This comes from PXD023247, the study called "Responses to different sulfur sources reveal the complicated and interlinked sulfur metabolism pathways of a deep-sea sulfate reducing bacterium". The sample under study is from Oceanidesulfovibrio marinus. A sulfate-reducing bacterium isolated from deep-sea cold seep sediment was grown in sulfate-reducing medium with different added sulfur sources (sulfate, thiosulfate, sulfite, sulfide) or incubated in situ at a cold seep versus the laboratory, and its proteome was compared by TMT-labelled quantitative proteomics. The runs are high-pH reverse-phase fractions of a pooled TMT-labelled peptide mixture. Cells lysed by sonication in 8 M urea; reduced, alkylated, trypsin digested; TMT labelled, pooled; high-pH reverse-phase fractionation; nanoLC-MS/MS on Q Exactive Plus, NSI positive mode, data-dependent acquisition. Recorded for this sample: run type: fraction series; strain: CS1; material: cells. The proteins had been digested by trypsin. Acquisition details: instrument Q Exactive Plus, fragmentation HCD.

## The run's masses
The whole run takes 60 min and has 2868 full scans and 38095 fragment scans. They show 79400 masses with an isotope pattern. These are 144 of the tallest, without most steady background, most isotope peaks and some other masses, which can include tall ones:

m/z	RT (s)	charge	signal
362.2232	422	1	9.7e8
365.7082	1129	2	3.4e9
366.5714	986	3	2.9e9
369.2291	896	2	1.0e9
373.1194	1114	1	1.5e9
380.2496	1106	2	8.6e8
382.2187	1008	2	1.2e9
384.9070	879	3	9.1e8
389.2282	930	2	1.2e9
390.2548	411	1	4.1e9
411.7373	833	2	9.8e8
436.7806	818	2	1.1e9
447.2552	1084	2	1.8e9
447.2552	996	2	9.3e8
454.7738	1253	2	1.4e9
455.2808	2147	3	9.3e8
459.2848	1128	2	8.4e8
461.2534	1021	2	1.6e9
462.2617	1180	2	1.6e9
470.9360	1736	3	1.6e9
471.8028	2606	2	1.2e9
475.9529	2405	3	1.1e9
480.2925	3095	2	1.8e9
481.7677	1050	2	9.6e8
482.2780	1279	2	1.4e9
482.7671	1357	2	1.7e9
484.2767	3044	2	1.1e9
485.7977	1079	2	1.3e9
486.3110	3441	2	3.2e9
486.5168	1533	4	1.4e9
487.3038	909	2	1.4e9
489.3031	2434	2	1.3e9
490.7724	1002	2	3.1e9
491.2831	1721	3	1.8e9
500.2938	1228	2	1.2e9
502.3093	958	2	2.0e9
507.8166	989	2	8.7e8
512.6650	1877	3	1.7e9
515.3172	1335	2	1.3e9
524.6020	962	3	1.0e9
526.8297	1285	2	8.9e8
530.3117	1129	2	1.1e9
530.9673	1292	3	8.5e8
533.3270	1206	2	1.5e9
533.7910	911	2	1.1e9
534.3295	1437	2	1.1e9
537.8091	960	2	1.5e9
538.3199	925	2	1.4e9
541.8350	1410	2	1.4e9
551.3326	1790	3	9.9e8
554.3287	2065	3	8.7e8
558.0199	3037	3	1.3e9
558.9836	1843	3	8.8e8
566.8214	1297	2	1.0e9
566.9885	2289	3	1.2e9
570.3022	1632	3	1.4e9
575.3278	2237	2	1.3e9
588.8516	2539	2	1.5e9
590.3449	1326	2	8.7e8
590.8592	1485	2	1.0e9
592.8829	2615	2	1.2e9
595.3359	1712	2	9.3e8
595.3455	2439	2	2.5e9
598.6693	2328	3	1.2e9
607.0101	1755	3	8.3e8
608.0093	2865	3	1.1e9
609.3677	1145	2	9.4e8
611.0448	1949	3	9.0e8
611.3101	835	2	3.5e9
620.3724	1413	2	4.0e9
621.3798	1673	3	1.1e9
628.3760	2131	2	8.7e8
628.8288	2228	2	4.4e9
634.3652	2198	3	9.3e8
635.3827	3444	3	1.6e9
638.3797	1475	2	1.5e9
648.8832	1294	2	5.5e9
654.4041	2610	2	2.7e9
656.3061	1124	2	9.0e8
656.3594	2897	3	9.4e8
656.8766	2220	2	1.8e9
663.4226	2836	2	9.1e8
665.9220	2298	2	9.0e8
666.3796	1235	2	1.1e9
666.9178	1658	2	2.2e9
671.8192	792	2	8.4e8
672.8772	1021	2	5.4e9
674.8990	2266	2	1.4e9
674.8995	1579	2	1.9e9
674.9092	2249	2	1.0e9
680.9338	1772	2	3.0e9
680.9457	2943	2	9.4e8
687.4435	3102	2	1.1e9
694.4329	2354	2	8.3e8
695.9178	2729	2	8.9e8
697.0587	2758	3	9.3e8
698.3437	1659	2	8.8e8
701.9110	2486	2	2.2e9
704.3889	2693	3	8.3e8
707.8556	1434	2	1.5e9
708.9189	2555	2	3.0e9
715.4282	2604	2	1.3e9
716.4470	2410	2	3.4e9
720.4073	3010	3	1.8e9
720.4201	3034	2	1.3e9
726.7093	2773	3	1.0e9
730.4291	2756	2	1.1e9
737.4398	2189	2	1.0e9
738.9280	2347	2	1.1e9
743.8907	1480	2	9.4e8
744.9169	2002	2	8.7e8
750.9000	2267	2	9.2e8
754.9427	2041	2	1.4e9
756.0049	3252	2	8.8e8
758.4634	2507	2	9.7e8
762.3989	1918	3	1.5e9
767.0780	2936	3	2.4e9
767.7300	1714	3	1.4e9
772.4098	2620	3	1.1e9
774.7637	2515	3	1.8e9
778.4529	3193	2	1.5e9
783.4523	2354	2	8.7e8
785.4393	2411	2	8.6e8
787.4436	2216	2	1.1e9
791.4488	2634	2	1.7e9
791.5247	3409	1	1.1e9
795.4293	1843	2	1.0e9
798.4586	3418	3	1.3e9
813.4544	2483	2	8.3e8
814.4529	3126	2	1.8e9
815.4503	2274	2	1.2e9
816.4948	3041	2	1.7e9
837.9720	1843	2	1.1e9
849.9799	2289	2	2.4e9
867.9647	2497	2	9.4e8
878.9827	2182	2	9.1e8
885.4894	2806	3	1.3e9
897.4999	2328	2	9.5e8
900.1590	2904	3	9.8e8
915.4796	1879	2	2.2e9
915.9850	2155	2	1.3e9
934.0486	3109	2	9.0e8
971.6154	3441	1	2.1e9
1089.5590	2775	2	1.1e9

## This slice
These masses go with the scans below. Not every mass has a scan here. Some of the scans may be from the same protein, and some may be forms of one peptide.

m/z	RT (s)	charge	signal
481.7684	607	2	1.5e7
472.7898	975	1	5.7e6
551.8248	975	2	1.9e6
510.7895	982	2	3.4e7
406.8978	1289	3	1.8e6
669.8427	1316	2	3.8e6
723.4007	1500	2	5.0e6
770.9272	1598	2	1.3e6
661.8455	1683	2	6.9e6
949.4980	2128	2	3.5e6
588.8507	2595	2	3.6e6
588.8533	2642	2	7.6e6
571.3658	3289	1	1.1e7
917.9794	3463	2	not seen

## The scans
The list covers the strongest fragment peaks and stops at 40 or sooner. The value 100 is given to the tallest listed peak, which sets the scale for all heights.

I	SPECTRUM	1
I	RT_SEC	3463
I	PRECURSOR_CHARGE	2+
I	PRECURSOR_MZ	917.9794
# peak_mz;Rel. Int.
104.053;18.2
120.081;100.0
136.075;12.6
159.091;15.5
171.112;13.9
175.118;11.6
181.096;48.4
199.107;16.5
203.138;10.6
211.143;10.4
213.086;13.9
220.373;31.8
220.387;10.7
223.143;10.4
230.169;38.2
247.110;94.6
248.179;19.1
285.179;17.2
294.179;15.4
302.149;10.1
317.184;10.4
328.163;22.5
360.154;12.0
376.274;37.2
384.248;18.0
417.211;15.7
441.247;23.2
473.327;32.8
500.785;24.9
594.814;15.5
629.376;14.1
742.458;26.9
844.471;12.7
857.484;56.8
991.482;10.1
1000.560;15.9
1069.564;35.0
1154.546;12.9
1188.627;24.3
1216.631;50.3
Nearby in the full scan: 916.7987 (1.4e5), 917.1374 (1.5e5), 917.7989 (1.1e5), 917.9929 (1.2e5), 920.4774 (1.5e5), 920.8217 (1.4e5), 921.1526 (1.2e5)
Peptide: [TMT6plex]-PEAIGFVGMGIMGVPM (60%); anything else (40%)
Annotation: 104.05 -> immonium M; 120.08 -> immonium F; 230.17 -> cleaved tag; 247.11 -> y2; 302.15 -> int. MGI; 844.47 -> b6; 991.48 -> y10; 1000.56 -> b8; 1188.63 -> b10

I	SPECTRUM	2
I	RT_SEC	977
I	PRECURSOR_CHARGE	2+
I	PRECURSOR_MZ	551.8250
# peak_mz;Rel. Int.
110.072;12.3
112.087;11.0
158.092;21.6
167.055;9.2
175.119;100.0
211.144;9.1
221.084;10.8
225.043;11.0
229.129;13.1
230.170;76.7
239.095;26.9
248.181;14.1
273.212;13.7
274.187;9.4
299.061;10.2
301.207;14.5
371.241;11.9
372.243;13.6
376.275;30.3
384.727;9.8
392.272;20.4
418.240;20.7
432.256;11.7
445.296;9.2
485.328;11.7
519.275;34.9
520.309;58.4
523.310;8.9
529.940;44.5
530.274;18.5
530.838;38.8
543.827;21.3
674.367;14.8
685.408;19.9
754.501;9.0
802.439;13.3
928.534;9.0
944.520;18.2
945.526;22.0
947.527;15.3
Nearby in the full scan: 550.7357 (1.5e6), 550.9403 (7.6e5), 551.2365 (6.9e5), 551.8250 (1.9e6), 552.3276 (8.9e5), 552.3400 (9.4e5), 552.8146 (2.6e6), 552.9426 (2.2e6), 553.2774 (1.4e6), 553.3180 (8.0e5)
Peptide: [TMT6plex]-AAIAETAAR (99%)
Annotation: 112.09 -> immonium R-NH3; 158.09 -> y1-NH3; 175.12 -> y1; 229.13 -> y2-NH3; 230.17 -> cleaved tag; 273.21 -> a1; 301.21 -> b1; 372.24 -> b2; 418.24 -> y4; 485.33 -> b3; 685.41 -> b5; 802.44 -> y8; 928.53 -> b8

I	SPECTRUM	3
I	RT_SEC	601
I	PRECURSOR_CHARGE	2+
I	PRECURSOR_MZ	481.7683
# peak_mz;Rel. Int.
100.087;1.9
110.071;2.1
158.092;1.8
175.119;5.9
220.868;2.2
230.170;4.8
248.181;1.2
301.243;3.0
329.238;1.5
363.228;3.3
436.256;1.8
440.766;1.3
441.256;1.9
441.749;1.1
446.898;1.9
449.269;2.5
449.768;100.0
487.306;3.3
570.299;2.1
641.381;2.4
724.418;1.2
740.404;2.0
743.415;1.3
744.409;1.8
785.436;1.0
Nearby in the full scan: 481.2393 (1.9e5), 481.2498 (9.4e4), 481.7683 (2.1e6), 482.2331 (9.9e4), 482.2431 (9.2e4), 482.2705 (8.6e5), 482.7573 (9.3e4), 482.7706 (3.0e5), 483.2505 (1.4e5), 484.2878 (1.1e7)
Peptide: [TMT6plex]-VASPGM[Oxidation]R (90%)
Annotation: 158.09 -> y1-NH3; 175.12 -> y1; 230.17 -> cleaved tag; 301.24 -> a1; 329.24 -> b1; 449.77 -> precursor-CH4SO²⁺; 487.31 -> b3; 570.30 -> y6-CH4SO; 641.38 -> b5; 724.42 -> b6-CH4SO

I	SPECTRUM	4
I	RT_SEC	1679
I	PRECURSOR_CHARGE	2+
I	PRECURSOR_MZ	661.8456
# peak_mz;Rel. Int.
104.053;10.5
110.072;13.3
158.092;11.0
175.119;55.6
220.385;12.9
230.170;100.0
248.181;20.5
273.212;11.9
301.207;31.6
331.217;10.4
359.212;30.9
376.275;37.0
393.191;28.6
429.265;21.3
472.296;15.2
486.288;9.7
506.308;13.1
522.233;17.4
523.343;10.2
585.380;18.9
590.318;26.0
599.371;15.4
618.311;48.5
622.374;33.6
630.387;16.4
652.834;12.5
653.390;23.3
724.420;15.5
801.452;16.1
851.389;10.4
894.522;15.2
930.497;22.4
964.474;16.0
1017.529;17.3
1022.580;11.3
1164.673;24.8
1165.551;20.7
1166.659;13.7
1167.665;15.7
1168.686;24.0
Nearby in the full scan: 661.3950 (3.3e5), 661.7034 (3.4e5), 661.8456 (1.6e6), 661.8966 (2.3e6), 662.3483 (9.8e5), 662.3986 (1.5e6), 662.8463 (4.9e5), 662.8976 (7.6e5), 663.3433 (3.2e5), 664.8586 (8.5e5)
Peptide: [TMT6plex]-ELLSEESMR (99%)
Annotation: 104.05 -> immonium M; 158.09 -> y1-NH3; 175.12 -> y1; 230.17 -> cleaved tag; 331.22 -> a1; 359.21 -> b1; 393.19 -> y3; 472.30 -> b2; 522.23 -> y4; 585.38 -> b3; 652.83 -> precursor-H2O²⁺; 801.45 -> b5; 851.39 -> y7; 930.50 -> b6; 964.47 -> y8; 1017.53 -> b7
Likely also present: [TMT6plex]-AQGINSFK[TMT6plex], 2+, precursor 661.90. Ions: 376.28 -> y1; 429.27 -> b2; 486.29 -> b3; 523.34 -> y2; 599.37 -> b4; 724.42 -> y4; 894.52 -> y6; 1022.58 -> y7

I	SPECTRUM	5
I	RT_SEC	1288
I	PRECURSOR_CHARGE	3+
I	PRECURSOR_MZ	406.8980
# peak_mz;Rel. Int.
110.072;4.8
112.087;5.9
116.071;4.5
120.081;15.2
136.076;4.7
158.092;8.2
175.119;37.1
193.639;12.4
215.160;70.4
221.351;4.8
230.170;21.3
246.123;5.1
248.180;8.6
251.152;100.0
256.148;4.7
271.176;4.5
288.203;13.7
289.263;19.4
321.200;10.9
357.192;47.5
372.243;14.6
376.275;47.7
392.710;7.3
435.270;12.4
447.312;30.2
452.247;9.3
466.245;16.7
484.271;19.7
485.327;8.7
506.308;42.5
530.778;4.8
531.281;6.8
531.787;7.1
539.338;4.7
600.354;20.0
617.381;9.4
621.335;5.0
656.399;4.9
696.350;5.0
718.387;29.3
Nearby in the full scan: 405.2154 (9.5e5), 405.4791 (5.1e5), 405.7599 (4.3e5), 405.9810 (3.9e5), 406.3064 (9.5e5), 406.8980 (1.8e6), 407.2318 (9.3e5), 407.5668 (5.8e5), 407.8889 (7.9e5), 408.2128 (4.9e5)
Peptide: [TMT6plex]-RDPDAFLR (99%)
Annotation: 112.09 -> immonium R-NH3; 120.08 -> immonium F; 158.09 -> y1-NH3; 175.12 -> y1; 193.64 -> b1²⁺; 230.17 -> cleaved tag; 251.15 -> b2²⁺; 271.18 -> y2-NH3; 288.20 -> y2; 357.19 -> b4²⁺; 392.71 -> b5²⁺; 435.27 -> y3; 466.25 -> b6²⁺; 484.27 -> b2-NH3; 506.31 -> y4; 621.34 -> y5; 696.35 -> b4-NH3; 718.39 -> y6

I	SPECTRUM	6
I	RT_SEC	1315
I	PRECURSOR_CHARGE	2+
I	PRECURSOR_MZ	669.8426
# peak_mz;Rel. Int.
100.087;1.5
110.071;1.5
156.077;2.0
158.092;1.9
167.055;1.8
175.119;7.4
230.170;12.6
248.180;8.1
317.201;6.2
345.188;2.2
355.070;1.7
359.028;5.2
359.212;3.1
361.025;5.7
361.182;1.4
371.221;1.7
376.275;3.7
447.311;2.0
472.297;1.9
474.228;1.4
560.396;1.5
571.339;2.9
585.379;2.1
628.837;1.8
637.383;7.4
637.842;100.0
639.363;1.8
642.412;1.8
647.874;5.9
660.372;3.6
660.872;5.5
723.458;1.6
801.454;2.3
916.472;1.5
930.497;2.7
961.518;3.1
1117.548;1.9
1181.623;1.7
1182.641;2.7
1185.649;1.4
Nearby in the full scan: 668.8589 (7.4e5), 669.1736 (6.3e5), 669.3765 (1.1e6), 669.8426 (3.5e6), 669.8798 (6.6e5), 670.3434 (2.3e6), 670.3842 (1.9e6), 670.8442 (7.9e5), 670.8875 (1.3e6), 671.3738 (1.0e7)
Compared with scan 4, the neutral mass is about 15.99 Da heavier. Shared peaks include that scan's b1, b2, b3, b5, b6 and y1.
Peptide: [TMT6plex]-ELLSEESM[Oxidation]R (90%)
Annotation: 158.09 -> y1-NH3; 175.12 -> y1; 230.17 -> cleaved tag; 345.19 -> y3-CH4SO; 359.21 -> b1; 472.30 -> b2; 474.23 -> y4-CH4SO; 585.38 -> b3; 637.84 -> precursor-CH4SO²⁺; 801.45 -> b5; 916.47 -> y8-CH4SO; 930.50 -> b6

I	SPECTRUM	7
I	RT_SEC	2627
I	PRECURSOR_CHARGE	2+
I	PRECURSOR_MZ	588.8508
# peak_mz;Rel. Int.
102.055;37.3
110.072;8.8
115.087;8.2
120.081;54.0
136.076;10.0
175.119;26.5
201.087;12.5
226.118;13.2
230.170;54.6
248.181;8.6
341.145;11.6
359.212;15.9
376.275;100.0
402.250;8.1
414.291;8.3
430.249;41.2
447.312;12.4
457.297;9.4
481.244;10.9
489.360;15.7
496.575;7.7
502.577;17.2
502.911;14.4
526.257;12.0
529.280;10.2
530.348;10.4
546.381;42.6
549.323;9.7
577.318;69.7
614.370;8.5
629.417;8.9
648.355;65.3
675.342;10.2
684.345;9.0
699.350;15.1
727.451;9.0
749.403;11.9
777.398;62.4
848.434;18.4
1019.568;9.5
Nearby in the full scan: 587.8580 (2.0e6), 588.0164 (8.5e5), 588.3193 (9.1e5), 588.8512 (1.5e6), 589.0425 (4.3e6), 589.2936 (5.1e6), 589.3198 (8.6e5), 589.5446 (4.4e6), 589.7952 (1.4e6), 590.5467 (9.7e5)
Peptide: [TMT6plex]-AIEALFQR (90%)
Annotation: 102.06 -> immonium E; 120.08 -> immonium F; 175.12 -> y1; 230.17 -> cleaved tag; 414.29 -> b2; 614.37 -> b4; 727.45 -> b5

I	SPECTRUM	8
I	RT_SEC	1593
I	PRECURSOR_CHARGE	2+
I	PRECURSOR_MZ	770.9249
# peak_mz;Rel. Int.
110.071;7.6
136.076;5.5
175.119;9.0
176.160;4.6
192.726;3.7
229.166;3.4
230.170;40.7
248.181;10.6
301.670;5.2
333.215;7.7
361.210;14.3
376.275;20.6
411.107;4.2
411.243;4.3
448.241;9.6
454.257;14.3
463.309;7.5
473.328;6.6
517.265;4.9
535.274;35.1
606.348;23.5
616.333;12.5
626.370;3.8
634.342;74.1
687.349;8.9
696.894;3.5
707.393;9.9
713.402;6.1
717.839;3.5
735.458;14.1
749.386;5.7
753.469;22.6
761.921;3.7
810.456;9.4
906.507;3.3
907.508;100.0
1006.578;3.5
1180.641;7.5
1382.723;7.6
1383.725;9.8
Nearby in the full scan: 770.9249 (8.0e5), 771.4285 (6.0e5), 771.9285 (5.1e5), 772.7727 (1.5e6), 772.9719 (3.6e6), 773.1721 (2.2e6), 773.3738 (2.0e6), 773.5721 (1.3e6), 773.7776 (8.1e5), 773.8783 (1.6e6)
Peptide: [TMT6plex]-MSSVPPSYSK[TMT6plex] (99%)
Annotation: 136.08 -> immonium Y; 230.17 -> cleaved tag; 333.22 -> a1; 361.21 -> b1; 376.28 -> y1; 448.24 -> b2; 454.26 -> y6²⁺; 463.31 -> y2; 517.27 -> b3-H2O; 535.27 -> b3; 606.35 -> a4; 616.33 -> b4-H2O; 626.37 -> y3; 634.34 -> b4; 713.40 -> y4; 761.92 -> precursor-H2O²⁺; 810.46 -> y5; 907.51 -> y6; 1006.58 -> y7; 1180.64 -> y9

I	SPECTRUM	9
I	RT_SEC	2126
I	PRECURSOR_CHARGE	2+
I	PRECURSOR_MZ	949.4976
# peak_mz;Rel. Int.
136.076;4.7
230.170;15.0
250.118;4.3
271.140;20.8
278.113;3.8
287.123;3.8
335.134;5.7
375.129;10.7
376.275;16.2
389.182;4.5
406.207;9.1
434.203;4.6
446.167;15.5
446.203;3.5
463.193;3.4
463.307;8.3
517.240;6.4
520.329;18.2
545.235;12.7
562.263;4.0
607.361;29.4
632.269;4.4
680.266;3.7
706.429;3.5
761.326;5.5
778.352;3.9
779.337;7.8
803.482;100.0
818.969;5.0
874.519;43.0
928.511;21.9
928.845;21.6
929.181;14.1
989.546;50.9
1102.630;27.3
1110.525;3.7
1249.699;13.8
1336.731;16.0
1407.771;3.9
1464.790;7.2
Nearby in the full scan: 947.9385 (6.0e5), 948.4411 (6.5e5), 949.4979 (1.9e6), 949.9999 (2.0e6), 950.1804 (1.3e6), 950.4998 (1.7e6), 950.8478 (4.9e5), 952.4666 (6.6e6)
Peptide: VGNYGASFIDAPVSGSK[TMT6plex] (99%)
Annotation: 136.08 -> immonium Y; 230.17 -> cleaved tag; 250.12 -> int. NY-CO; 271.14 -> b3; 278.11 -> int. NY; 335.13 -> int. GNY; 376.28 -> y1; 406.21 -> a4; 434.20 -> b4; 463.31 -> y2; 520.33 -> y3; 545.24 -> b6-NH3; 562.26 -> b6; 607.36 -> y4; 632.27 -> b7-NH3; 706.43 -> y5; 778.35 -> b8-H2O; 779.34 -> b8-NH3; 803.48 -> y6; 874.52 -> y7; 989.55 -> y8; 1102.63 -> y9; 1249.70 -> y10; 1336.73 -> y11; 1407.77 -> y12; 1464.79 -> y13

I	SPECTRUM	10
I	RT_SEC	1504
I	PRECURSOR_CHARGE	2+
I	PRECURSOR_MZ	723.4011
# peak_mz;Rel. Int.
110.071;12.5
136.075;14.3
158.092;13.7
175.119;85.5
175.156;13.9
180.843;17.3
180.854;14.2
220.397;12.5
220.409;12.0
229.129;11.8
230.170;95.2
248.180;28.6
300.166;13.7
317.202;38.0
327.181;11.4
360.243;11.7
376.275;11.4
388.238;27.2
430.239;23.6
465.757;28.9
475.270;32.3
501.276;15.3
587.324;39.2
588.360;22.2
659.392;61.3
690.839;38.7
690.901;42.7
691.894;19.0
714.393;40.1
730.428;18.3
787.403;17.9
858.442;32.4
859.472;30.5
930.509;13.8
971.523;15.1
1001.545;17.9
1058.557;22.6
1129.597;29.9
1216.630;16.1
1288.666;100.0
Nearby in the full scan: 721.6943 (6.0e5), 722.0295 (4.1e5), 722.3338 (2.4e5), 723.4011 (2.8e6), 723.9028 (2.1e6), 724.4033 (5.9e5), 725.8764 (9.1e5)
Peptide: [TMT6plex]-SASLAAEAAQAAR (99%)
Annotation: 158.09 -> y1-NH3; 175.12 -> y1; 229.13 -> y2-NH3; 230.17 -> cleaved tag; 300.17 -> y3-NH3; 317.20 -> b1; 360.24 -> a2; 388.24 -> b2; 475.27 -> b3; 587.32 -> y6; 588.36 -> b4; 659.39 -> b5; 714.39 -> precursor-H2O²⁺; 730.43 -> b6; 787.40 -> y8; 858.44 -> y9; 859.47 -> b7; 930.51 -> b8; 971.52 -> y10; 1001.55 -> b9; 1058.56 -> y11; 1129.60 -> b10

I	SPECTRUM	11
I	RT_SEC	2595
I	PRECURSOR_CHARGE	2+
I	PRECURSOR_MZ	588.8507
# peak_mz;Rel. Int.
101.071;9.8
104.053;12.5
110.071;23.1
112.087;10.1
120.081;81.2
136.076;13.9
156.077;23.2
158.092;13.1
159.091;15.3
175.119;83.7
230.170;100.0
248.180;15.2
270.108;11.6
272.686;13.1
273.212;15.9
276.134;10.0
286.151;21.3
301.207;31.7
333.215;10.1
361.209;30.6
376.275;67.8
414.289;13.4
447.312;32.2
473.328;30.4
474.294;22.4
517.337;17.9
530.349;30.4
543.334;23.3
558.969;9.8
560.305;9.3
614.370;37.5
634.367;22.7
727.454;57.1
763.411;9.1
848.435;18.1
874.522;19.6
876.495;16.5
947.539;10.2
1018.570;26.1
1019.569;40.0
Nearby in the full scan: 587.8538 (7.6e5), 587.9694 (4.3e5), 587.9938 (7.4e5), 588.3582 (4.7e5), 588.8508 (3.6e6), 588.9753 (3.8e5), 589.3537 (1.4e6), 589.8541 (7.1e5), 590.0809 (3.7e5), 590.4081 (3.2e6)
Same precursor as scan 7. The peaks in common include scan 7's b2, b4, b5 and y1.
Peptide: [TMT6plex]-AIEALFQR (99%)
Annotation: 101.07 -> immonium Q; 112.09 -> immonium R-NH3; 120.08 -> immonium F; 158.09 -> y1-NH3; 175.12 -> y1; 230.17 -> cleaved tag; 273.21 -> a1; 276.13 -> int. FQ; 286.15 -> y2-NH3; 301.21 -> b1; 414.29 -> b2; 543.33 -> b3; 614.37 -> b4; 634.37 -> y5; 727.45 -> b5; 763.41 -> y6; 874.52 -> b6; 876.50 -> y7

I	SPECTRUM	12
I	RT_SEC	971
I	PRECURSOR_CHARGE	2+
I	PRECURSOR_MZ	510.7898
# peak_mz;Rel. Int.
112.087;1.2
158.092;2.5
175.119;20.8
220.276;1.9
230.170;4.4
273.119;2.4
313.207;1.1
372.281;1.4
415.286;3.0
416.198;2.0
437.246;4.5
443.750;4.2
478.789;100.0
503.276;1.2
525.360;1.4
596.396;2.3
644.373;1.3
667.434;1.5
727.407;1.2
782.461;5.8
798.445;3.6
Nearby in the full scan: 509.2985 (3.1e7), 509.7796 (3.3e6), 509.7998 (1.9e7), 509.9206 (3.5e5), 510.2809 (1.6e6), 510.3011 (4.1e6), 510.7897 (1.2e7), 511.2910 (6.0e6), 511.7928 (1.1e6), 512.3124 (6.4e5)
Peptide: [TMT6plex]-M[Oxidation]LVAADR (90%)
Annotation: 112.09 -> immonium R-NH3; 158.09 -> y1-NH3; 175.12 -> y1; 230.17 -> cleaved tag; 273.12 -> y2-NH3; 478.79 -> precursor-CH4SO²⁺; 525.36 -> b3-CH4SO; 596.40 -> b4-CH4SO; 644.37 -> y6; 667.43 -> b5-CH4SO; 782.46 -> b6-CH4SO

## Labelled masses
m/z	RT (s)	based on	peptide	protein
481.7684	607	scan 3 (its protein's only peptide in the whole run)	[TMT6plex]-VASPGM[Oxidation]R	PLP-dependent aminotransferase family protein (A0ABX6NES7) (rests on one peptide)
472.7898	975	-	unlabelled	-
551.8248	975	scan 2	[TMT6plex]-AAIAETAAR	PLP-dependent aminotransferase family protein (A0A6P1ZC54)
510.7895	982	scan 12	[TMT6plex]-M[Oxidation]LVAADR	NAD(P)-dependent oxidoreductase (A0ABX6NF70)
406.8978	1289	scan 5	[TMT6plex]-RDPDAFLR	PLP-dependent aminotransferase family protein (A0A6P1ZC54)
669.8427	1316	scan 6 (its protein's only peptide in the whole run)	[TMT6plex]-ELLSEESM[Oxidation]R	Metallophosphoesterase family protein (A0ABX6NKL4) (rests on one peptide)
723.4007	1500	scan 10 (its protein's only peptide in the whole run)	[TMT6plex]-SASLAAEAAQAAR	Methyl-accepting chemotaxis protein (A0A6P1ZGQ2) (rests on one peptide)
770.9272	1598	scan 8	[TMT6plex]-MSSVPPSYSK[TMT6plex]	NAD(P)-dependent oxidoreductase (A0ABX6NF70)
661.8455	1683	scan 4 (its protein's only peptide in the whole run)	[TMT6plex]-ELLSEESMR	Metallophosphoesterase family protein (A0ABX6NKL4) (rests on one peptide)
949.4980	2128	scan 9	VGNYGASFIDAPVSGSK[TMT6plex]	NAD(P)-dependent oxidoreductase (A0ABX6NF70)
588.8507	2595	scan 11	[TMT6plex]-AIEALFQR	Uncharacterized protein (A0A6P1ZGX4)
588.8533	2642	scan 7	[TMT6plex]-AIEALFQR	Uncharacterized protein (A0A6P1ZGX4)
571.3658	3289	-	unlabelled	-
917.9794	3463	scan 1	[TMT6plex]-PEAIGFVGMGIMGVPM (uncertain)	NAD(P)-dependent oxidoreductase (A0ABX6NF70), if the peptide is right

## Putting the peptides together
- Scans 2 and 5: 2 peptides of PLP-dependent aminotransferase family protein (DQK91_17425, A0A6P1ZC54). These scans cover residues 125-132 and 254-262 of its 454 residues.
- Scans 8, 9 and 12: 3 peptides of NAD(P)-dependent oxidoreductase (E8L03_10040, A0ABX6NF70). These scans cover residues 95-104, 110-126 and 268-274 of its 290 residues. Scan 1 may belong here too.